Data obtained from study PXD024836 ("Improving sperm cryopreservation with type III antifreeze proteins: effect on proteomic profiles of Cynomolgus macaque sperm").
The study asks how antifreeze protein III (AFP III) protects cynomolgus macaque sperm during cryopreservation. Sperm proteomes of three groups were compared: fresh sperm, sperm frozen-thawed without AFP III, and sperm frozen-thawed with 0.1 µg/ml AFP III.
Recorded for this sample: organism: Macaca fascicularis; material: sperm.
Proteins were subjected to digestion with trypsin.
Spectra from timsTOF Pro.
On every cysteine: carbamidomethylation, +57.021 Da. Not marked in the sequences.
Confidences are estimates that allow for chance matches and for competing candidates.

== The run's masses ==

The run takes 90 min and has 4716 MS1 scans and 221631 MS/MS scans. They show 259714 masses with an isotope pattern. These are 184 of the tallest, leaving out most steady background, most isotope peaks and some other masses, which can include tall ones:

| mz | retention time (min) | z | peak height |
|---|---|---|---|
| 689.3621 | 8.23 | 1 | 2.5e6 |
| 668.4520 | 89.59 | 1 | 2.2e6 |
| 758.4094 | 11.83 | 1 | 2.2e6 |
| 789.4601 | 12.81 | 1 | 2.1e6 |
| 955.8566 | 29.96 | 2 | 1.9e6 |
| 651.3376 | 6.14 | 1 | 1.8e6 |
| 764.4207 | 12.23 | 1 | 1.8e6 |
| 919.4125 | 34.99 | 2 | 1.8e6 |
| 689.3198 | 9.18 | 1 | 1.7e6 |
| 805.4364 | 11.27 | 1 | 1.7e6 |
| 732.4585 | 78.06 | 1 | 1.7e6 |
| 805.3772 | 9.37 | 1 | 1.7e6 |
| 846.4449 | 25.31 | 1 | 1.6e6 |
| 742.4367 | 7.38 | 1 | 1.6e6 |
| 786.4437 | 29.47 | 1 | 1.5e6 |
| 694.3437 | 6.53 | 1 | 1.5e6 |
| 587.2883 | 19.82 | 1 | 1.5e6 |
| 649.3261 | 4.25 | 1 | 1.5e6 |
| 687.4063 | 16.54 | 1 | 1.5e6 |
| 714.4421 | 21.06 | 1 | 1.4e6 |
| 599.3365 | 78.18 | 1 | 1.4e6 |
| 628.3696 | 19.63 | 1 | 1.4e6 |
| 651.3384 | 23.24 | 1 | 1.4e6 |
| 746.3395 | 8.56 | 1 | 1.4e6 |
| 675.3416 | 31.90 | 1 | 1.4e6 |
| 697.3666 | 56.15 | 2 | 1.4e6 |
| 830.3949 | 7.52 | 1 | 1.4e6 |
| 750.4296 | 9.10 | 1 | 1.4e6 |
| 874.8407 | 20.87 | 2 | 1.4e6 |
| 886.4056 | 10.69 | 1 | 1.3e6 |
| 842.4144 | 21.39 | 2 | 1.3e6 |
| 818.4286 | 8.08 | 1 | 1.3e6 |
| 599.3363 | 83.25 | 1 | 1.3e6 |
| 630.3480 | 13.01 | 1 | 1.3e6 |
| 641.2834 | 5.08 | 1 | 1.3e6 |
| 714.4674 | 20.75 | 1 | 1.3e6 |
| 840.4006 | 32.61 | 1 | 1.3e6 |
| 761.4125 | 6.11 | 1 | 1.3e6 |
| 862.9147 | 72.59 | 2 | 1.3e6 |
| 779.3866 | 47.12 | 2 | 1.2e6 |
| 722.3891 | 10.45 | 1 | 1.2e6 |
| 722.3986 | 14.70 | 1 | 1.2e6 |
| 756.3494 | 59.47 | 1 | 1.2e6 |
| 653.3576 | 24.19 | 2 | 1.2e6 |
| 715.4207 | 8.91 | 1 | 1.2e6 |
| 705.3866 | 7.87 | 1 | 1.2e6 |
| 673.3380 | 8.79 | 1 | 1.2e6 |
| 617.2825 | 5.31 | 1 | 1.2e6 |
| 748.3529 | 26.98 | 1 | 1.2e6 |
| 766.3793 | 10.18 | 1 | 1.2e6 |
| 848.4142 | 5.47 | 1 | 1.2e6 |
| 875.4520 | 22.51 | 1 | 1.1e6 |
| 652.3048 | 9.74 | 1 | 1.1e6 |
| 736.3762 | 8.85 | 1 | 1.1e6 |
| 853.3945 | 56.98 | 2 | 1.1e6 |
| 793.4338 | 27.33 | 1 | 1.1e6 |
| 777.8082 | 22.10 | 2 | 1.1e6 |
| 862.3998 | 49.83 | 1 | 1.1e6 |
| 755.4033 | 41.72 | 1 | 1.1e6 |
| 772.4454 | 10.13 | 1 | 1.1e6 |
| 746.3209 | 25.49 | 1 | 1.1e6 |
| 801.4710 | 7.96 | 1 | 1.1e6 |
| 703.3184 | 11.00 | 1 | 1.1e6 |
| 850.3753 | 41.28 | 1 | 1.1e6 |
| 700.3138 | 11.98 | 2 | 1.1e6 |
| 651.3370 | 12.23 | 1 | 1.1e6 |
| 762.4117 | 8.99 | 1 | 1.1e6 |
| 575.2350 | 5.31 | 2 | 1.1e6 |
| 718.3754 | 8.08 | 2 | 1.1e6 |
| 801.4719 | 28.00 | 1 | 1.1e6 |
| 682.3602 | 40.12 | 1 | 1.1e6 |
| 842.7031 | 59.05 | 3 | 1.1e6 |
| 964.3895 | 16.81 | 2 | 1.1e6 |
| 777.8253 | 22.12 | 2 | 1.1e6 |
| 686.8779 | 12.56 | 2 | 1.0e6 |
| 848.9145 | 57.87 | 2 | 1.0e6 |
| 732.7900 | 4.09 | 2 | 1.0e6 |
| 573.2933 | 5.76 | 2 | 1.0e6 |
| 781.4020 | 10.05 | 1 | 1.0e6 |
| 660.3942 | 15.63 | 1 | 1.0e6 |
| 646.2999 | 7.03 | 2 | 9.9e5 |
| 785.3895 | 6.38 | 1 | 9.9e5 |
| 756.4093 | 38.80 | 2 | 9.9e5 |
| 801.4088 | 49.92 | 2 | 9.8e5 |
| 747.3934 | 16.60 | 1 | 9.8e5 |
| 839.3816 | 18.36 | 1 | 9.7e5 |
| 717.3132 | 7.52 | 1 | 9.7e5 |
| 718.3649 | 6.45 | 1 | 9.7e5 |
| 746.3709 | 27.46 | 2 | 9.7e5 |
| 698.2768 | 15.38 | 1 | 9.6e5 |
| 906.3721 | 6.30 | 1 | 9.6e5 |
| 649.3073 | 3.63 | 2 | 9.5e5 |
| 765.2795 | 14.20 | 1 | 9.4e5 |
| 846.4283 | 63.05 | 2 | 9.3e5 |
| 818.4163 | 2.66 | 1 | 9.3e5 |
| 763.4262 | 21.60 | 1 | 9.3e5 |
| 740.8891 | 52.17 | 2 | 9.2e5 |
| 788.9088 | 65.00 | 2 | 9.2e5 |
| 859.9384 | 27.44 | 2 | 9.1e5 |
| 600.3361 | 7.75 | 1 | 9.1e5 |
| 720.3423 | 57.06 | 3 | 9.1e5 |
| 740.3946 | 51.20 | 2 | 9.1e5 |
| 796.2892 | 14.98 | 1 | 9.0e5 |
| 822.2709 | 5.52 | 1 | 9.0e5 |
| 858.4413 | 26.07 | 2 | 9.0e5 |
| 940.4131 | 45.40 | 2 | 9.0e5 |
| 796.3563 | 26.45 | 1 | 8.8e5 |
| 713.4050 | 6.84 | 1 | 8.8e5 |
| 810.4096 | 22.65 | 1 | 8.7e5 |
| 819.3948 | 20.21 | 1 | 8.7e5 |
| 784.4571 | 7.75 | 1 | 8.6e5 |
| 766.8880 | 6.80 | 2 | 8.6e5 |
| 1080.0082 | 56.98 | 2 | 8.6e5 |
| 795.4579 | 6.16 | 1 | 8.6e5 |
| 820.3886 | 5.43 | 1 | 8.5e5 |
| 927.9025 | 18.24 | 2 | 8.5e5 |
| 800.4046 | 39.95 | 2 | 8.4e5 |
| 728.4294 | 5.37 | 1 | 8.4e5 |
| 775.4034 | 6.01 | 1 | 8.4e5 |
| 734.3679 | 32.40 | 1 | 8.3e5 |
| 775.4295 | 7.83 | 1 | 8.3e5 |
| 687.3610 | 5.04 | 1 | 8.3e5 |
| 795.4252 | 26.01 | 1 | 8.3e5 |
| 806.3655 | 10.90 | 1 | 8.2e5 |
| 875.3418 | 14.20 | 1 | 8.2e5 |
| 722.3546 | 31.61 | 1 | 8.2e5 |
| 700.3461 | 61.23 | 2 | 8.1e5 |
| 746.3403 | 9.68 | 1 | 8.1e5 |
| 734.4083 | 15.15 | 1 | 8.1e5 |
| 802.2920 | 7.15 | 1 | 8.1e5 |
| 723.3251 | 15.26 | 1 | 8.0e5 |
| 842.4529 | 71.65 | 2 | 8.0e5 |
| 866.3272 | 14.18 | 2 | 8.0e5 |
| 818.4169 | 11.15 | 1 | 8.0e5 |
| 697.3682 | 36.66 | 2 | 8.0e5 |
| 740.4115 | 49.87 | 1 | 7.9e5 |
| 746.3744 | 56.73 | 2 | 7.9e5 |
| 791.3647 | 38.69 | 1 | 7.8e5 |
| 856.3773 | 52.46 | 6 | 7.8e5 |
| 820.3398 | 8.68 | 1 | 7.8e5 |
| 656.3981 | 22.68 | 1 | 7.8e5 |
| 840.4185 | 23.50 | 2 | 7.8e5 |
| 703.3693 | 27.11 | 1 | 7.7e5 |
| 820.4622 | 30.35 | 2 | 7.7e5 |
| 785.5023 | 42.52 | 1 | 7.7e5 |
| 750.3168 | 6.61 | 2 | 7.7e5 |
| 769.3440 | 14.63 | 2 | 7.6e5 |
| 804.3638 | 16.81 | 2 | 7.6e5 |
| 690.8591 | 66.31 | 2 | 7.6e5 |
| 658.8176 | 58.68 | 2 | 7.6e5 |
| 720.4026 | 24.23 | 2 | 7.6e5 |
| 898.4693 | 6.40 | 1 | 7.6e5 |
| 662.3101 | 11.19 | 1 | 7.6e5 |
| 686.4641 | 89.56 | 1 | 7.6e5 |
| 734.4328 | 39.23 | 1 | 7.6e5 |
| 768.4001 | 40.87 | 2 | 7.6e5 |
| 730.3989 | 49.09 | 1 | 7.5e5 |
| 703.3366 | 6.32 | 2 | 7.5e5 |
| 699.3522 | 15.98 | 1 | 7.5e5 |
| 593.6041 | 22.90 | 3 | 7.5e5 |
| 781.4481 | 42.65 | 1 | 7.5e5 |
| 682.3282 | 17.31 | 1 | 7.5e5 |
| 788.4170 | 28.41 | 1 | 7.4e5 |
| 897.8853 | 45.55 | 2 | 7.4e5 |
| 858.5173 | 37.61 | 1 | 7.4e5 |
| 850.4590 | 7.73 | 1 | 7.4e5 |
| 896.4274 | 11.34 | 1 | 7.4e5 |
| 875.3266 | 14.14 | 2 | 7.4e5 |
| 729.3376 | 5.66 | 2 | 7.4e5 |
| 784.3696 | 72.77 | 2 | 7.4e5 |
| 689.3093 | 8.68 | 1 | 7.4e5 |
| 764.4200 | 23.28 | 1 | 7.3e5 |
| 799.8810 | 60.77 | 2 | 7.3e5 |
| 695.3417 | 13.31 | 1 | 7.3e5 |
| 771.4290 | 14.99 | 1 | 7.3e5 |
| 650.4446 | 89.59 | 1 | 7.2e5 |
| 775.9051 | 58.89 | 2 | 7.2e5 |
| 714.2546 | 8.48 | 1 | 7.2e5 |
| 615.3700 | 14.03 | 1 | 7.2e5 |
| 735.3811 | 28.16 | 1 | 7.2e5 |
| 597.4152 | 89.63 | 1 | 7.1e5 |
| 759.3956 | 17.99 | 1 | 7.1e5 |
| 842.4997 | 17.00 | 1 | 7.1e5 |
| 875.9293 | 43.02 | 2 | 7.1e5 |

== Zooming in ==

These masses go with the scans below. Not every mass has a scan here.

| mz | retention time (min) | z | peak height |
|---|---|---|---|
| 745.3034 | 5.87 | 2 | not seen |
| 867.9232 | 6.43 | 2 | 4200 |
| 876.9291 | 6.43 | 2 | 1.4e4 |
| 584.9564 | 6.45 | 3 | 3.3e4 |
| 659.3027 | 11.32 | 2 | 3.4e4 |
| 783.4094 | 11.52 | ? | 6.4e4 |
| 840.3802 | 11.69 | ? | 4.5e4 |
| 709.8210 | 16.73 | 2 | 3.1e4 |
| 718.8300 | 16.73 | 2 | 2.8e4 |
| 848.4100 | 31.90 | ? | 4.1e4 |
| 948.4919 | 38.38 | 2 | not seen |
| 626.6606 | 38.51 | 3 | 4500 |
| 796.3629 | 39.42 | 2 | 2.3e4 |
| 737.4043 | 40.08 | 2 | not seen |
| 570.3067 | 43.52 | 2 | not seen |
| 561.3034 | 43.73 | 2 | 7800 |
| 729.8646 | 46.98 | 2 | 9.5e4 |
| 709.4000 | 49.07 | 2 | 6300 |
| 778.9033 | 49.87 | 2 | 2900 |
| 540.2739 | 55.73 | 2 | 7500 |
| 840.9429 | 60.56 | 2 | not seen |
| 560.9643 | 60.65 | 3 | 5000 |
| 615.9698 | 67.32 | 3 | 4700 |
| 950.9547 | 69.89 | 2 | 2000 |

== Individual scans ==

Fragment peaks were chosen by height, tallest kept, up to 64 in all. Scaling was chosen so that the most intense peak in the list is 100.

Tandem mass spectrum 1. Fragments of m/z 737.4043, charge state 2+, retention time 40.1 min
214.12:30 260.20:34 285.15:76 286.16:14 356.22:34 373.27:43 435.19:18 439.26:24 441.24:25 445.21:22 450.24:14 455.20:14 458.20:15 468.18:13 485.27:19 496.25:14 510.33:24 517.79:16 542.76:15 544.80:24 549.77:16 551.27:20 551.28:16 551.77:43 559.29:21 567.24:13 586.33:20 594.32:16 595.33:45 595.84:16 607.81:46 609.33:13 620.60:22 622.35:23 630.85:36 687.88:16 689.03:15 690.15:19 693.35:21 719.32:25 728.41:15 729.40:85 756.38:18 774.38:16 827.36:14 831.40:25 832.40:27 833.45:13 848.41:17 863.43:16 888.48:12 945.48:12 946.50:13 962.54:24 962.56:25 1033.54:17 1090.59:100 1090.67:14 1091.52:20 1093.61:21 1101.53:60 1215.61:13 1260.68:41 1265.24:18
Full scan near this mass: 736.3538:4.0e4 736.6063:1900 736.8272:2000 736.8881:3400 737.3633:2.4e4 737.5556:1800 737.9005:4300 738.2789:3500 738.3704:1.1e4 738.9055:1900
Ions assigned: 260.20 y2 +LK, 373.27 y3 +L, 510.33 y4 +H, 962.54 y8, 1090.59 y10 +GA, 595.33 y11++ +V, 1260.68 y12 +A, 630.85 y12++, 687.88 y13++ +N, 214.12 b2 +VN, 285.15 b3 +A, 441.24 b5 +VG, 1101.53 b11, 551.28 b11++, 607.81 b12++ +L, 586.33 y11-H2O++, 622.35 y12-NH3++, 542.76 b11-NH3++, 728.41 parent-H2O++
Peptide call: VNAVGASHDIHLLK
Estimated confidence: 99%

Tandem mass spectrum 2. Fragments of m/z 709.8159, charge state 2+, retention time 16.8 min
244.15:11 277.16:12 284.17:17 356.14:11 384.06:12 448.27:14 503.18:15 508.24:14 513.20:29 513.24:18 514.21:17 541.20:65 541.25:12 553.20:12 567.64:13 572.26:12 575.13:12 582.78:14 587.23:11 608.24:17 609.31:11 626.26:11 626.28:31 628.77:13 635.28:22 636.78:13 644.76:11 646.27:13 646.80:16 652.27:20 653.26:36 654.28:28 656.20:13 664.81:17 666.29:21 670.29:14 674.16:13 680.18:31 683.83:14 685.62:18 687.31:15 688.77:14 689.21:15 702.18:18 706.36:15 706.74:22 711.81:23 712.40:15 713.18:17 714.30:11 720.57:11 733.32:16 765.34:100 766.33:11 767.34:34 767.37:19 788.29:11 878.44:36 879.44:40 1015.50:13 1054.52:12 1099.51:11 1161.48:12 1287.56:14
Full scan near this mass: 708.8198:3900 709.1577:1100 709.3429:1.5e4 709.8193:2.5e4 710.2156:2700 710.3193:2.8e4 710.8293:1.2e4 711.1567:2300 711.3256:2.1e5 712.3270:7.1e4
Ions assigned: 652.27 y5, 765.34 y6 +L, 878.44 y7 +I, 1015.50 y8 +H, 541.20 b4, 654.28 b5 +I, 767.37 b6 +L, 513.20 a4, 879.44 y7 isotope
Peptide call: (-18.01)-EEYHILCDTTR
Estimated confidence: 35%

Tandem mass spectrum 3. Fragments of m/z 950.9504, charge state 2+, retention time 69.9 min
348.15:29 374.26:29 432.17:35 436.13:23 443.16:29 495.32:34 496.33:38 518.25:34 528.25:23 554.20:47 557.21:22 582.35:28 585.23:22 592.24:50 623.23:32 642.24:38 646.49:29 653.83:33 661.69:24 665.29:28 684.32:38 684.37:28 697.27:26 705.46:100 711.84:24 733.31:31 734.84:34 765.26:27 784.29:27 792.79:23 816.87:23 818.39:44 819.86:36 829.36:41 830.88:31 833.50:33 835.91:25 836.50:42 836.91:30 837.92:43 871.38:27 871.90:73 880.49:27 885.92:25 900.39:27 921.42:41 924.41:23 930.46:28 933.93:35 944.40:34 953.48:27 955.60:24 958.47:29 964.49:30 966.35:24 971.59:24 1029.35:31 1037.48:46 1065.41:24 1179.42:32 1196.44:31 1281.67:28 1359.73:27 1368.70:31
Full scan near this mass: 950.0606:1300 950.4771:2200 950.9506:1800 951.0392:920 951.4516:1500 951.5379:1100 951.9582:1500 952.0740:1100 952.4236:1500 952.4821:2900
Ions assigned: 705.46 y6, 836.50 y7 +M, 1281.67 y11, 1368.70 y12 +S, 835.91 y15++ +SNT, 432.17 b4, 1065.41 b10, 1196.44 b11 +M, 1179.42 b11-NH3, 819.86 b15-H2O++
Peptide call: TESNTSGMEQMPLHILL
Estimated confidence: 90%

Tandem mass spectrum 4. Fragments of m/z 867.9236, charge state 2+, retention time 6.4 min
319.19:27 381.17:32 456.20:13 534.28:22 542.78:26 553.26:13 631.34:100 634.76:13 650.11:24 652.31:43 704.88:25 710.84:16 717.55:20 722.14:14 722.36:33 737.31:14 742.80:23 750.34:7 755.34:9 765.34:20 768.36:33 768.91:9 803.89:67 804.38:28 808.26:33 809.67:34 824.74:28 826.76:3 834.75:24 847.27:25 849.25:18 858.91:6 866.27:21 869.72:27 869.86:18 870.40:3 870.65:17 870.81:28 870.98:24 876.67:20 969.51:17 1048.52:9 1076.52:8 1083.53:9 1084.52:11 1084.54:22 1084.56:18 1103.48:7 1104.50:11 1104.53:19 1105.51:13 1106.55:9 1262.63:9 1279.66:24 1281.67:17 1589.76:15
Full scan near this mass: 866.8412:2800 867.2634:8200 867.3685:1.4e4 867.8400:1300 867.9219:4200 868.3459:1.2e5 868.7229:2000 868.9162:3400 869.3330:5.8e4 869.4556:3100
Ions assigned: 319.19 y3 +TAK, 534.28 y6 +GSA, 631.34 y7 +P, 1083.53 y11, 1279.66 y13 +PV, 768.91 y15++ +EK, 456.20 b4, 553.26 b5 +P, 1104.53 b10, 1262.63 y13-NH3, 803.89 y16-NH3++, 750.34 b15-H2O++, 1076.52 a10, 858.91 parent-H2O++
Peptide call: (-18.01)-ESEKPVDSLHPGSATAK
Estimated confidence: 35%

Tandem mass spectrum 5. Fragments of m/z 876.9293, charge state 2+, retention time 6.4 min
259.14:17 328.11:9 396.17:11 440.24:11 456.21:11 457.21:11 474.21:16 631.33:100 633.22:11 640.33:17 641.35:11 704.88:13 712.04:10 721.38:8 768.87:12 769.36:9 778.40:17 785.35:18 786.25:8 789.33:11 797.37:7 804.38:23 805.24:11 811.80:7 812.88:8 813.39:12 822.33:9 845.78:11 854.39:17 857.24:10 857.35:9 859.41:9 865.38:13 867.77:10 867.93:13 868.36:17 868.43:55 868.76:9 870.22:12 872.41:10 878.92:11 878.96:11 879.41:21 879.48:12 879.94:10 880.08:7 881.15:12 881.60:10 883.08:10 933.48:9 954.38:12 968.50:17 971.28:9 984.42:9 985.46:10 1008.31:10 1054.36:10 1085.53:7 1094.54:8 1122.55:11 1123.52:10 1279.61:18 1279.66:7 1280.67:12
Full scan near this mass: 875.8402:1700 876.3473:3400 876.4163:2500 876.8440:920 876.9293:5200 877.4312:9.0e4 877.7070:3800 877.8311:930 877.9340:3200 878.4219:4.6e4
Ions assigned: 631.33 y7, 968.50 y10 +SLH, 1279.66 y13 +PVD, 640.33 y13++, 474.21 b4, 785.35 b7 +PVD, 872.41 b8 +S, 1122.55 b10 +LH, 328.11 b3-H2O, 456.21 b4-H2O, 854.39 b8-H2O, 1094.54 a10, 867.93 parent-H2O++, 868.43 parent-NH3++
Peptide call: ESEKPVDSLHPGSATAK
Estimated confidence: 90%

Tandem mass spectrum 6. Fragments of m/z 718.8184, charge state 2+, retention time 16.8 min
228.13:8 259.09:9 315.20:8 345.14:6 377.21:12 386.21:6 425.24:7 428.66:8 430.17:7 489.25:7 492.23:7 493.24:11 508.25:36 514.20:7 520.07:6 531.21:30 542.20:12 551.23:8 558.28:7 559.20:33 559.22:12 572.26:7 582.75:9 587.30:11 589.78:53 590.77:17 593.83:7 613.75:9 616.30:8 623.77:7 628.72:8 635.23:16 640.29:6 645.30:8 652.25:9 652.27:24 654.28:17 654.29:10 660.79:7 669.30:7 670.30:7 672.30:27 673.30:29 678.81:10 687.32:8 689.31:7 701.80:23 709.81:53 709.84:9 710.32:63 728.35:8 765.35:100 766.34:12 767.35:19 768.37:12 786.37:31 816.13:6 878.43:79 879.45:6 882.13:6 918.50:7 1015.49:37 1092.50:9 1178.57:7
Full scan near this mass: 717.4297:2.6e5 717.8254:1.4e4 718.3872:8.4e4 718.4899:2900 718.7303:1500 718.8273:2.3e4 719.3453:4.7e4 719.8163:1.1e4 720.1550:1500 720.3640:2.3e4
Ions assigned: 377.21 y3 +TTR, 492.23 y4 +D, 652.27 y5 +C, 765.35 y6 +L, 878.43 y7 +I, 1015.49 y8 +H, 508.25 y8++, 1178.57 y9 +Y, 589.78 y9++, 259.09 b2 +EE, 559.20 b4 +YH, 672.30 b5 +I, 635.23 y5-NH3, 645.30 y10-H2O++, 654.29 b5-H2O, 531.21 a4, 709.81 parent-H2O++, 710.32 parent-NH3++, 430.17 internal EYH
Peptide call: EEYHILCDTTR
Estimated confidence: 99%

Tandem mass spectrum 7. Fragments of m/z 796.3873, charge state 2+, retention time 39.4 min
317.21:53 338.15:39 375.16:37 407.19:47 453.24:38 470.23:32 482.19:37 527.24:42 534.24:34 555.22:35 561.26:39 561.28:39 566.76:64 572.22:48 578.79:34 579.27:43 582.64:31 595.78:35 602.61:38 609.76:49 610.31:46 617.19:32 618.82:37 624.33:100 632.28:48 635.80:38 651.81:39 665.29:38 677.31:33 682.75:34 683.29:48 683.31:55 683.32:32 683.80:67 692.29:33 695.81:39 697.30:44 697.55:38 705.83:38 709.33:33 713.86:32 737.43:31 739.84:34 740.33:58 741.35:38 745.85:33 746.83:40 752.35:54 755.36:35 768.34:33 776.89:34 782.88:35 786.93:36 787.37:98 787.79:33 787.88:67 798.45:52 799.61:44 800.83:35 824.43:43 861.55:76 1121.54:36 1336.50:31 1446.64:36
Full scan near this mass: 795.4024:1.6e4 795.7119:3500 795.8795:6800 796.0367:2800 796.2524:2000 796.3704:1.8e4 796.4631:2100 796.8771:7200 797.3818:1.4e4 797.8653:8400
Ions assigned: 624.33 y6, 737.43 y7 +L, 1121.54 y10 +HCS, 561.28 y10++, 683.31 y12++ +ED, 739.84 y13++ +I, 768.34 b6, 453.24 b4-H2O, 787.88 parent-NH3++
Peptide call: LIEDHCSLGSYGLK
Estimated confidence: 80%

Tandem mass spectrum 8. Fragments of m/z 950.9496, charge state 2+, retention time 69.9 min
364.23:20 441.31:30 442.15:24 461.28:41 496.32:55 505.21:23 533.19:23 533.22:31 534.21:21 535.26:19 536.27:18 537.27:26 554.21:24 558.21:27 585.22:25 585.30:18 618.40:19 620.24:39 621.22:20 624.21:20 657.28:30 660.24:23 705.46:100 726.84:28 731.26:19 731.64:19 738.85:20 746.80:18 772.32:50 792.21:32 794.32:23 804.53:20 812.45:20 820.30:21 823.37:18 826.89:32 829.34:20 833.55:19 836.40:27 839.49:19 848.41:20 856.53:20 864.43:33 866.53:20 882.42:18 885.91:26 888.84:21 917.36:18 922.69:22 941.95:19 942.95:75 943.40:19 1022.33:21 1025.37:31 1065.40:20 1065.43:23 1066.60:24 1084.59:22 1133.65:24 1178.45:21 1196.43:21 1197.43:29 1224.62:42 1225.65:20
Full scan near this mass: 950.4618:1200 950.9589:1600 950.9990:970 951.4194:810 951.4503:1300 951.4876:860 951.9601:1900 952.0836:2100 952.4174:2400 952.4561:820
Ions assigned: 705.46 y6, 1224.62 y10, 533.22 b5, 620.24 b6 +S, 1065.43 b10, 1196.43 b11 +M, 772.32 b14++ +PLH, 826.89 y15-H2O++, 660.24 b7-NH3, 1178.45 b11-H2O, 941.95 parent-H2O++, 1197.43 b11 isotope
Peptide call: TESNTSGMEQMPLHILL
Estimated confidence: 90%

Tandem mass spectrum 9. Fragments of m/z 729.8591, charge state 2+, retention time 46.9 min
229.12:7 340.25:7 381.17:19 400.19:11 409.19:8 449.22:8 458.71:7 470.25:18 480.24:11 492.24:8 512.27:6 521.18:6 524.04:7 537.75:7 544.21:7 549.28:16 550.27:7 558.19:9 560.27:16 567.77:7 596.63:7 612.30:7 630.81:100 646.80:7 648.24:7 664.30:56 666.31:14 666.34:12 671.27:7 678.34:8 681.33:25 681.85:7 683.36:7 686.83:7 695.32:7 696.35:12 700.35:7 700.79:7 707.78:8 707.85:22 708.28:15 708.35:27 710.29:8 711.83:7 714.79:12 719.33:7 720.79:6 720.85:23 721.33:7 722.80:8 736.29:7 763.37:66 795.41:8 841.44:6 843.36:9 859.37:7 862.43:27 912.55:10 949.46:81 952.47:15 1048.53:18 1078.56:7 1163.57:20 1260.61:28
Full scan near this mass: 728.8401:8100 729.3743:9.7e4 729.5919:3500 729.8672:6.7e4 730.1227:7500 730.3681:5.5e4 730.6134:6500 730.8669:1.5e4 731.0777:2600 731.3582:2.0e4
Ions assigned: 549.28 y4, 664.30 y5 +D, 763.37 y6 +V, 862.43 y7 +V, 949.46 y8 +S, 1048.53 y9 +V, 1163.57 y10 +D, 1260.61 y11 +P, 630.81 y11++, 681.33 y12++ +T, 696.35 b7, 795.41 b8 +V, 492.24 b5-H2O, 678.34 b7-H2O, 720.85 parent-H2O++, 229.12 internal DL
Peptide call: PTPDVSVVDLTCR
Estimated confidence: 99%

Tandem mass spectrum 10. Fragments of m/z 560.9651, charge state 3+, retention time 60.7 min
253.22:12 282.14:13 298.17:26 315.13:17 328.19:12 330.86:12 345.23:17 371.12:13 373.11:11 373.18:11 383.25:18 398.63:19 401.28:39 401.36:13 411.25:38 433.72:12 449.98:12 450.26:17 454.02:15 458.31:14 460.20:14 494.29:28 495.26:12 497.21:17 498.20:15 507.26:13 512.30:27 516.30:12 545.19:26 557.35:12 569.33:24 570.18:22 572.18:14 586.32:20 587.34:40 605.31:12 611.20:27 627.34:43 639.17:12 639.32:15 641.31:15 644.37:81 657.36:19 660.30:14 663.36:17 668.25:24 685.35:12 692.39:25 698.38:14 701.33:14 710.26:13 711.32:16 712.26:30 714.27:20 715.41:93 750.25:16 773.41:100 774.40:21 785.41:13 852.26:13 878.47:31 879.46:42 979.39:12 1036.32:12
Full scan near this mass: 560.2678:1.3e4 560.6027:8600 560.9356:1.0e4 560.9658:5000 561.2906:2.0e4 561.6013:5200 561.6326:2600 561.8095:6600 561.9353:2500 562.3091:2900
Ions assigned: 401.28 y3 +LIR, 516.30 y4 +D, 644.37 y5 +Q, 715.41 y6 +A, 878.47 y7 +Y, 298.17 b3 +PSI, 411.25 b4 +L, 512.30 b5 +T, 627.34 y5-NH3, 698.38 y6-NH3, 495.26 y8-NH3++, 494.29 b5-H2O, 657.36 b6-H2O, 785.41 b7-H2O, 315.13 internal AQD
Peptide call: PSILTYQYAQDLIR
Estimated confidence: 99%

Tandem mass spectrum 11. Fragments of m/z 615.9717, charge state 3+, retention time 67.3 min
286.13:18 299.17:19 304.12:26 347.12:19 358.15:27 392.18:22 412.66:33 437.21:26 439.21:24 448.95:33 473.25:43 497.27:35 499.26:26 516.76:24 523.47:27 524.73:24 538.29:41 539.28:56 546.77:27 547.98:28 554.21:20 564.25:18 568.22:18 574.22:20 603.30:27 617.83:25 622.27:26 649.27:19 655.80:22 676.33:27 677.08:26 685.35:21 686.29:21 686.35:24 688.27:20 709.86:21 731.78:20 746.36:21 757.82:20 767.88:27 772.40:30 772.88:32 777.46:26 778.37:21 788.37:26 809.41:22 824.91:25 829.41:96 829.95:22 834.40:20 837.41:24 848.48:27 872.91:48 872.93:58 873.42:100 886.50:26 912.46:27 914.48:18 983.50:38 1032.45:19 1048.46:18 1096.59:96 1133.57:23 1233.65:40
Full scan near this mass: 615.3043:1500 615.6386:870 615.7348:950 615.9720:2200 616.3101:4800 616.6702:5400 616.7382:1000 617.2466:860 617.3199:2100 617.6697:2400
Ions assigned: 538.29 y4, 685.35 y5 +F, 912.46 y7 +NI, 983.50 y8 +A, 1096.59 y9 +L, 1233.65 y10 +H, 772.40 y12++ +YF, 829.41 y14++ +GG, 872.93 y15++ +S, 1048.46 b10, 524.73 b10++, 299.17 internal LAN, 392.18 internal YDL
Peptide call: TSGGYFHLANIFYDLK
Estimated confidence: 99%

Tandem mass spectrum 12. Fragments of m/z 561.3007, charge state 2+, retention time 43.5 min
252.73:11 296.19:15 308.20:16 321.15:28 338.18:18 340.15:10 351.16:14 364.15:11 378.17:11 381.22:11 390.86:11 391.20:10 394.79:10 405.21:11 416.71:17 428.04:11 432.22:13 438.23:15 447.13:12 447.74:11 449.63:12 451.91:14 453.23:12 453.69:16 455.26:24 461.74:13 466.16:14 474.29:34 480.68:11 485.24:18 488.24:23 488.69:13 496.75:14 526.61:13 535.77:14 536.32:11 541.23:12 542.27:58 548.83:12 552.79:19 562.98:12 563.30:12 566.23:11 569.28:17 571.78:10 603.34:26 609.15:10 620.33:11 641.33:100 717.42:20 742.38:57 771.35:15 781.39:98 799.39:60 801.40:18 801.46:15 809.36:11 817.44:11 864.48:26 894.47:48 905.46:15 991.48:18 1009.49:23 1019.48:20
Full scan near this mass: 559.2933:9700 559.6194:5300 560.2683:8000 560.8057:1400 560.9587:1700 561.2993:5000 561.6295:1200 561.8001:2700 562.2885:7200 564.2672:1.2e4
Ions assigned: nothing assigned
Peptide call: unidentified

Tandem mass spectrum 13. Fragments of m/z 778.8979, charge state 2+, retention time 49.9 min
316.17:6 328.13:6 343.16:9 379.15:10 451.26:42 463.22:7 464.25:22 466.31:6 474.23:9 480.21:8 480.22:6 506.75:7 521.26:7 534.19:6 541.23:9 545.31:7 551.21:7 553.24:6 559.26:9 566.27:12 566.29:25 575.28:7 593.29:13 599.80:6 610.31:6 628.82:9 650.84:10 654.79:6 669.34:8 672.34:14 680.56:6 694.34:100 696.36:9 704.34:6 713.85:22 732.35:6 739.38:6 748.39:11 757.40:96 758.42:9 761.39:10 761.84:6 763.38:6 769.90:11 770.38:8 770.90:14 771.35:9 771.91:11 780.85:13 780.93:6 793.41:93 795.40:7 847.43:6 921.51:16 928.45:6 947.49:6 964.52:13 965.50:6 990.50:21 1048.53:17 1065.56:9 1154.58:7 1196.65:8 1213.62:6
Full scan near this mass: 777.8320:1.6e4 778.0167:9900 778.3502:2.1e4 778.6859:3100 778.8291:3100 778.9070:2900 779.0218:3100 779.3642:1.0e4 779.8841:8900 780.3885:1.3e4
Ions assigned: 451.26 y3 +YLR, 566.29 y4 +D, 694.34 y5 +Q, 793.41 y6 +V, 964.52 y7 +K(+43.01), 1065.56 y8 +T, 593.29 b6, 947.49 y7-NH3, 1048.53 y8-NH3, 713.85 y12-NH3++, 474.23 b5-H2O, 575.28 b6-H2O, 769.90 parent-H2O++, 770.38 parent-NH3++, 343.16 internal VQD
Peptide call: LGSSFTK(+43.01)VQDYLR
Estimated confidence: 90%

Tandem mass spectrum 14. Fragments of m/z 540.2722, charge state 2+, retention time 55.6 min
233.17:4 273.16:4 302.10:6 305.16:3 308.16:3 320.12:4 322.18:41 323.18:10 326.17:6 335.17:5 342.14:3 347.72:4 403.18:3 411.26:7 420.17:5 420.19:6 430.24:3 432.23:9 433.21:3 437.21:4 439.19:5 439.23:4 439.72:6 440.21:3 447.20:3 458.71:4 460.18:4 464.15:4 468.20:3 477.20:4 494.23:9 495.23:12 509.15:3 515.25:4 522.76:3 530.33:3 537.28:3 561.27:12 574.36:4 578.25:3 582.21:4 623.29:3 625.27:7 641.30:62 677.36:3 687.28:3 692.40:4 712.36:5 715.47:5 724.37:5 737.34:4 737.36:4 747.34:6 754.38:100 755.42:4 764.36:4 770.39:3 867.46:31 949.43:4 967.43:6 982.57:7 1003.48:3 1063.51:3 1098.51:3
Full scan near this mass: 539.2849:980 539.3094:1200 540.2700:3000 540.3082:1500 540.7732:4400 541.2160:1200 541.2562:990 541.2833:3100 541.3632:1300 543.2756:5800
Ions assigned: 322.18 y2 +FR, 437.21 y3 +D, 494.23 y4 +G, 641.30 y5 +F, 754.38 y6 +L, 867.46 y7 +I, 326.17 b3 +DPI, 305.16 y2-NH3, 420.19 y3-NH3, 477.20 y4-NH3, 623.29 y5-H2O, 737.36 y6-NH3, 308.16 b3-H2O, 320.12 internal FGD
Peptide call: DPILFGDFR
Estimated confidence: 99%

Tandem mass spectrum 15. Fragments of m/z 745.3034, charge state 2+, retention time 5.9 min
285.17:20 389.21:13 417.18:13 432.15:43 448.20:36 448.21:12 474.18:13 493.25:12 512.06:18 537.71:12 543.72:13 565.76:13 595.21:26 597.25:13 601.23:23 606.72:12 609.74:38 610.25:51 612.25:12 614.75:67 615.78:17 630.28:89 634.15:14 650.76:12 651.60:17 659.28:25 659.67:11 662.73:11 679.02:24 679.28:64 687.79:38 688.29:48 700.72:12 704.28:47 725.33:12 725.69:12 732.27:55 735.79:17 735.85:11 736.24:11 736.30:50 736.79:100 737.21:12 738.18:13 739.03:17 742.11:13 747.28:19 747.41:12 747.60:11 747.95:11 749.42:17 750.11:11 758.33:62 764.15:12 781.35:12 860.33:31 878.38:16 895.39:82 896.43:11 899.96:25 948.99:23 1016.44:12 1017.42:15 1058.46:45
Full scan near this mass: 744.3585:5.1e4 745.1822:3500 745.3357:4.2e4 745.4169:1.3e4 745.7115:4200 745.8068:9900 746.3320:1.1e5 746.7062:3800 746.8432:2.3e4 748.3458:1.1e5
Ions assigned: 474.18 y4, 630.28 y5 +R, 758.33 y6 +Q, 895.39 y7 +H, 448.21 y7++, 1058.46 y8 +Y, 609.74 y9++ +C, 659.28 y10++ +V, 687.79 y11++ +G, 432.15 b4, 595.21 b5 +Y, 732.27 b6 +H, 860.33 b7 +Q, 1016.44 b8 +R, 614.75 b10++ +PD, 679.28 b11++ +E, 878.38 y7-NH3, 601.23 y9-NH3++, 650.76 y10-NH3++, 704.28 a6, 736.30 parent-H2O++, 736.79 parent-NH3++, 285.17 internal QR, 610.25 y9++ isotope, 688.29 y11++ isotope
Peptide call: DGVCYHQRPDEN
Estimated confidence: 99%

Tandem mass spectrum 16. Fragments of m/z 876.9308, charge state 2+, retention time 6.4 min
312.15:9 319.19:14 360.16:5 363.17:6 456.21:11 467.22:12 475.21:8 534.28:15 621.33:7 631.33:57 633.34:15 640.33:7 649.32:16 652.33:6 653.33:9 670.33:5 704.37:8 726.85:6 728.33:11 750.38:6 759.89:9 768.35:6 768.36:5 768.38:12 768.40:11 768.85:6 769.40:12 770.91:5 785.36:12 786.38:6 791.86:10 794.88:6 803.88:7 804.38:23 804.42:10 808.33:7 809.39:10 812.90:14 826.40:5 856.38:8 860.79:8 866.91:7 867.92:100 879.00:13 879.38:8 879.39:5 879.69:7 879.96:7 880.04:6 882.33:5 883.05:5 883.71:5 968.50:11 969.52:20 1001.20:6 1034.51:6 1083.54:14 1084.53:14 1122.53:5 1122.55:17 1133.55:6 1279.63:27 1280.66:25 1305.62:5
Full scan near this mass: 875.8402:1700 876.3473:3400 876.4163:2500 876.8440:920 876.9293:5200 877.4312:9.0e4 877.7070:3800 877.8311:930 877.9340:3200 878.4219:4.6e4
Same precursor as scan 5 and at about the same time. The peaks in common include that scan's b7, b10, y7, y10, y13 and y13++.
Ions assigned: 319.19 y3 +TAK, 534.28 y6 +GSA, 631.33 y7 +P, 768.40 y8 +H, 968.50 y10 +SL, 1083.54 y11 +D, 1279.63 y13 +PV, 640.33 y13++, 704.37 y14++ +K, 670.33 b6, 785.36 b7 +D, 1122.55 b10 +SLH, 768.36 b15++, 803.88 b16++ +A, 750.38 y8-H2O, 759.89 y15-H2O++, 456.21 b4-H2O, 652.33 b6-H2O, 794.88 b16-H2O++, 867.92 parent-H2O++, 312.15 internal PVD, 649.32 internal PVDSLH
Peptide call: ESEKPVDSLHPGSATAK
Estimated confidence: 99%

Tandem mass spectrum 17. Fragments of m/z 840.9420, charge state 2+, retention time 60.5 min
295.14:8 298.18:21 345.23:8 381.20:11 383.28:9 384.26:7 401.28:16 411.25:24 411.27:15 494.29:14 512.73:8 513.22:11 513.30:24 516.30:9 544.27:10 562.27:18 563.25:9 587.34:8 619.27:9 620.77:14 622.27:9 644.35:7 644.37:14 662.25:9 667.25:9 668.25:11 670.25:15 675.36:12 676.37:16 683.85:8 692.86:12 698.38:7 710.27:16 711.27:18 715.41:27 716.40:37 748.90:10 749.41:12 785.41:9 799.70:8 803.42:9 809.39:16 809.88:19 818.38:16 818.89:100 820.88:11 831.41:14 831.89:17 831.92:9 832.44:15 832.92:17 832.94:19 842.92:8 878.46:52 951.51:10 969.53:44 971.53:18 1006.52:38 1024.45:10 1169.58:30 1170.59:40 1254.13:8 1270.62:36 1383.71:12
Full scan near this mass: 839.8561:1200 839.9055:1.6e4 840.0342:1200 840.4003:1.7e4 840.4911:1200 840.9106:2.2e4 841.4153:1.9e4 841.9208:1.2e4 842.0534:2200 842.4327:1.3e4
The same neutral mass as scan 10, at another charge and at about the same time. Shared peaks include scan 10's b3, y3, y4, y5, y6 and y7.
Ions assigned: 401.28 y3 +LIR, 516.30 y4 +D, 644.37 y5 +Q, 715.41 y6 +A, 878.46 y7 +Y, 1006.52 y8 +Q, 1169.58 y9 +Y, 1270.62 y10 +T, 1383.71 y11 +L, 748.90 y12++ +I, 298.18 b3 +PSI, 411.27 b4 +L, 675.36 b6 +TY, 803.42 b7 +Q, 383.28 y3-H2O, 384.26 y3-NH3, 698.38 y6-NH3, 683.85 y11-NH3++, 494.29 b5-H2O, 785.41 b7-H2O, 831.92 parent-H2O++, 832.44 parent-NH3++, 832.94 parent-NH3++ isotope, 1170.59 y9 isotope
Peptide call: PSILTYQYAQDLIR
Estimated confidence: 99%

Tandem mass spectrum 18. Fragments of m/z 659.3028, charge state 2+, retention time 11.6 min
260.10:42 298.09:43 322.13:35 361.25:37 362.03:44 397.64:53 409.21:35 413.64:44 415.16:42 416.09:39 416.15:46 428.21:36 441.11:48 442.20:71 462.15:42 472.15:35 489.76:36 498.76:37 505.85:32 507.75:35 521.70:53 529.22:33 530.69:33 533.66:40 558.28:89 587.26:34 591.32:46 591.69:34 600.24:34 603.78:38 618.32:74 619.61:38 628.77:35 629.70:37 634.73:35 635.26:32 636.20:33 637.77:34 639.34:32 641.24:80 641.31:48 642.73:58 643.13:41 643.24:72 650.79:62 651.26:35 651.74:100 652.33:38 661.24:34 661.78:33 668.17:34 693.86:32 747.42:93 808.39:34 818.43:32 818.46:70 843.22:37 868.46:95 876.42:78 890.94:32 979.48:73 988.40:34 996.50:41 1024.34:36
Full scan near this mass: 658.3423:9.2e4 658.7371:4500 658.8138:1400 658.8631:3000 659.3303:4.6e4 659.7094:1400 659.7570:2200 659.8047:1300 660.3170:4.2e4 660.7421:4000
Ions assigned: 361.25 y3 +TLK, 591.32 y5 +TE, 747.42 y7 +GV, 818.46 y8 +A, 489.76 y9++ +C, 558.28 y10++ +H, 650.79 parent-NH3++
Peptide call: DSHCAGVTETLK
Estimated confidence: 70%

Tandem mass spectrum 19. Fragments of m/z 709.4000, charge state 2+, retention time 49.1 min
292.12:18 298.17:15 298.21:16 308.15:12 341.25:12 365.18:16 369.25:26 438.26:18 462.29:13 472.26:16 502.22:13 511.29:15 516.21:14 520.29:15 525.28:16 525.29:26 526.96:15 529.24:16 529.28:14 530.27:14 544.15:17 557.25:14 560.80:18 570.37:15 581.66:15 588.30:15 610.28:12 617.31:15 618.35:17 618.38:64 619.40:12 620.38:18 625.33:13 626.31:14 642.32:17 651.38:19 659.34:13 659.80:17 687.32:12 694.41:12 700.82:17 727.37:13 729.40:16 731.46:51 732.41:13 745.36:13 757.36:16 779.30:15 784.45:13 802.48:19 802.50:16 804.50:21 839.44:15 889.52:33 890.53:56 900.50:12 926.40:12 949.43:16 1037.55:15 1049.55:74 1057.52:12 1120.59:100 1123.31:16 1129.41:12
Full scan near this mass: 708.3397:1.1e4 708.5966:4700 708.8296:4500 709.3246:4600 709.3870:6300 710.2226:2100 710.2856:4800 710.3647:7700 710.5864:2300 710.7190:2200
Ions assigned: 462.29 y4, 618.38 y6 +GV, 731.46 y7 +L, 802.50 y8 +A, 889.52 y9 +S, 1049.55 y10 +C, 525.28 y10++, 1120.59 y11 +A, 560.80 y11++, 298.21 b3 +LAL, 369.25 b4 +A, 529.28 b5 +C, 839.44 b9-H2O
Peptide call: LALACSALGVTITK
Estimated confidence: 99%

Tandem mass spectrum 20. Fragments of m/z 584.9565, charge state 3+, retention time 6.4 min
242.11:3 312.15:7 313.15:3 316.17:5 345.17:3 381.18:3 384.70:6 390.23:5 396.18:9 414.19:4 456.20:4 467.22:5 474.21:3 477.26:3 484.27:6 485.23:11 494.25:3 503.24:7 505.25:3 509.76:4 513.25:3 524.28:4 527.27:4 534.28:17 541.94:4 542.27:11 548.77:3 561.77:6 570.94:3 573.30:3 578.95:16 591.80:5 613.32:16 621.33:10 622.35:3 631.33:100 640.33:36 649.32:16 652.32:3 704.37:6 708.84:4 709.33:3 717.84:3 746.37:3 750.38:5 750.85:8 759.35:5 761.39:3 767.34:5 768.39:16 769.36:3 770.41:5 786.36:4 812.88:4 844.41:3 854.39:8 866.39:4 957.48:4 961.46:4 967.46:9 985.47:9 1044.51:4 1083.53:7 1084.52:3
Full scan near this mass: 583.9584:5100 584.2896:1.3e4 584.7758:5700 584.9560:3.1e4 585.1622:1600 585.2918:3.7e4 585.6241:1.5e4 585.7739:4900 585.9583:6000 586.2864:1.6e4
Same neutral mass as scan 16, at another charge and at about the same time. Recurring here: that scan's y6, y7, y8, y11, y13++ and y14++.
Ions assigned: 390.23 y4, 477.26 y5 +S, 534.28 y6 +G, 631.33 y7 +P, 316.17 y7++, 768.39 y8 +H, 384.70 y8++, 1083.53 y11 +DSL, 542.27 y11++, 591.80 y12++ +V, 640.33 y13++ +P, 704.37 y14++ +K, 541.94 y16+++ +SE, 474.21 b4, 985.47 b9, 561.77 b10++ +H, 717.84 b14++, 613.32 y7-H2O, 750.38 y8-H2O, 456.20 b4-H2O, 652.32 b6-H2O, 767.34 b7-H2O, 854.39 b8-H2O, 967.46 b9-H2O, 708.84 b14-H2O++, 709.33 b14-NH3++, 759.35 b15-H2O++, 957.48 a9, 578.95 parent-H2O+++, 242.11 internal PGS, 312.15 internal PVD, 313.15 internal PGSA, 345.17 internal SEK, 414.19 internal PGSAT, 485.23 internal PGSATA, 649.32 internal PVDSLH
Peptide call: ESEKPVDSLHPGSATAK
Estimated confidence: 99%

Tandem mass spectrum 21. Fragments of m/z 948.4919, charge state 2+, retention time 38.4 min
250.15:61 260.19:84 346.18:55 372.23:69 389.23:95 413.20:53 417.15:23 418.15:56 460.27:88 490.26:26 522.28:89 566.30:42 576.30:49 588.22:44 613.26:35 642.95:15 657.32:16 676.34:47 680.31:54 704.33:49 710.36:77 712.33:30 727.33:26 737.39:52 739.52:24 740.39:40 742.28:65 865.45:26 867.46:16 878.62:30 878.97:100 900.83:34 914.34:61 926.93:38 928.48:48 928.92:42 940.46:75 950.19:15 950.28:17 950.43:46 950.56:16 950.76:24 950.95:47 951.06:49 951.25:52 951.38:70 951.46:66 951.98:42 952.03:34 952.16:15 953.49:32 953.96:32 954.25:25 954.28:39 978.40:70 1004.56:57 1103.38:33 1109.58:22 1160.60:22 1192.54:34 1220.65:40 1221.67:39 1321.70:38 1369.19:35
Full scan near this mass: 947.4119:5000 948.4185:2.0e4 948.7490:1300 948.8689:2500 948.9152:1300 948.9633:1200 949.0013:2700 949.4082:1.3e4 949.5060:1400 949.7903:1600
Ions assigned: 260.19 y2 +LK, 389.23 y3 +E, 460.27 y4 +A, 676.34 y6 +TD, 737.39 b7, 865.45 b8 +Q, 1220.65 b11 +LEL, 1321.70 b12 +T, 710.36 b13-NH3++
Peptide call: ATVRPPDQLELTDAELK
Estimated confidence: 90%

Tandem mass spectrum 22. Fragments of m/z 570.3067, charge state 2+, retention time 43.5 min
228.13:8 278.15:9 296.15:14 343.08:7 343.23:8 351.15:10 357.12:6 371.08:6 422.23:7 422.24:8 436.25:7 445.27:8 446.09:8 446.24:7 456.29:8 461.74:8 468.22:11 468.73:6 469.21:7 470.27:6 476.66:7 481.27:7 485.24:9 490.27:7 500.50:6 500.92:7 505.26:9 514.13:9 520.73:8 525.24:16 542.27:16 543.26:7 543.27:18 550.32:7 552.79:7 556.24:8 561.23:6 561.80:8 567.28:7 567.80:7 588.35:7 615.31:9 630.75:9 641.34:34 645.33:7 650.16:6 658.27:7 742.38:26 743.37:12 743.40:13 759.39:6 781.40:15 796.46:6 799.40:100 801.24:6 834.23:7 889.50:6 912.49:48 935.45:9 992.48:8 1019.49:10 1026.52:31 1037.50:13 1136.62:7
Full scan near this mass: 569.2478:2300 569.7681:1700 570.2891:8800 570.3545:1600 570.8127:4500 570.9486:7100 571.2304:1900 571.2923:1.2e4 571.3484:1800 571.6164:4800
Ions assigned: 485.24 y3 +FYR, 542.27 y4 +G, 641.34 y5 +V, 742.38 y6 +T, 799.40 y7 +G, 912.49 y8 +L, 1026.52 y9 +N, 228.13 b2 +LN, 468.22 y3-NH3, 525.24 y4-NH3, 781.40 y7-H2O, 481.27 b5-H2O, 561.80 parent-NH3++
Peptide call: LNLGTVGFYR
Estimated confidence: 99%

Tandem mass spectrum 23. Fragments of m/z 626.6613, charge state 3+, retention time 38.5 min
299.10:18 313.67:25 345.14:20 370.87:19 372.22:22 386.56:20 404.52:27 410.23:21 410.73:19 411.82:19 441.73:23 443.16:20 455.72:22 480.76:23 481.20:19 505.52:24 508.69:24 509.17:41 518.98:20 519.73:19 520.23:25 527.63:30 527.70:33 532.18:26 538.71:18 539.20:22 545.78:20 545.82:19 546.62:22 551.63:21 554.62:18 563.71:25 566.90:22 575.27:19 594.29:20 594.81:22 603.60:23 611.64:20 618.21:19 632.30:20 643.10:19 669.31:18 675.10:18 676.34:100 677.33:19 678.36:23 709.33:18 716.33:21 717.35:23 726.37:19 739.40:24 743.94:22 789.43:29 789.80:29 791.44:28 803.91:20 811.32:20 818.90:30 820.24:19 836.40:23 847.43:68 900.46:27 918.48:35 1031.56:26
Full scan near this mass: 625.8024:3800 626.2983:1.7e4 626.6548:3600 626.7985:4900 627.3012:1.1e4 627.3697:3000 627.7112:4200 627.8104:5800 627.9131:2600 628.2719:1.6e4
Ions assigned: 676.34 y6, 789.43 y7 +L, 918.48 y8 +E, 1031.56 y9 +L, 803.91 y14++, 847.43 b8, 480.76 b9++ +L, 372.22 y3-NH3, 900.46 y8-H2O, 717.35 y13-NH3++
Peptide call: ATVRPPD(-18.01)QLELTDAELK
Estimated confidence: 20%
Next best: AT(-18.01)VRPPDQLELTDAELK (15%)
Too few site-determining ions to place the modification firmly.

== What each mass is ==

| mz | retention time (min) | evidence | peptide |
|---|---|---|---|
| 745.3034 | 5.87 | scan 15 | DGVCYHQRPDEN |
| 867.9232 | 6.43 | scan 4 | (-18.01)-ESEKPVDSLHPGSATAK (only a guess) |
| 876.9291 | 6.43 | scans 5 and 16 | ESEKPVDSLHPGSATAK |
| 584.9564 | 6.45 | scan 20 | ESEKPVDSLHPGSATAK |
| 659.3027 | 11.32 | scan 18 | DSHCAGVTETLK (uncertain) |
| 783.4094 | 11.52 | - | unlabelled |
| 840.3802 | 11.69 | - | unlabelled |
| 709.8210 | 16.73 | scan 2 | (-18.01)-EEYHILCDTTR (only a guess) |
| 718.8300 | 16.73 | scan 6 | EEYHILCDTTR |
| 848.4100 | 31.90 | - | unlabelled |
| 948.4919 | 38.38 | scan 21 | ATVRPPDQLELTDAELK |
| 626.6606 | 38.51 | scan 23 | ATVRPPD(-18.01)QLELTDAELK (only a guess) |
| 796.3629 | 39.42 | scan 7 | LIEDHCSLGSYGLK (uncertain) |
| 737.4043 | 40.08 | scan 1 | VNAVGASHDIHLLK |
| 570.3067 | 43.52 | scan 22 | LNLGTVGFYR |
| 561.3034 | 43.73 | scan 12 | unlabelled |
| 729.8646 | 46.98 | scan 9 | PTPDVSVVDLTCR |
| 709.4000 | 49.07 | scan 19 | LALACSALGVTITK |
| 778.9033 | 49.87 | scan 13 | LGSSFTK(+43.01)VQDYLR |
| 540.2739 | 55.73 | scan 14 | DPILFGDFR |
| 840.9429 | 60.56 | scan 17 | PSILTYQYAQDLIR |
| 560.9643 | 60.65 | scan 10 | PSILTYQYAQDLIR |
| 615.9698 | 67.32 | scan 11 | TSGGYFHLANIFYDLK |
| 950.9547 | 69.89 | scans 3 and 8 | TESNTSGMEQMPLHILL |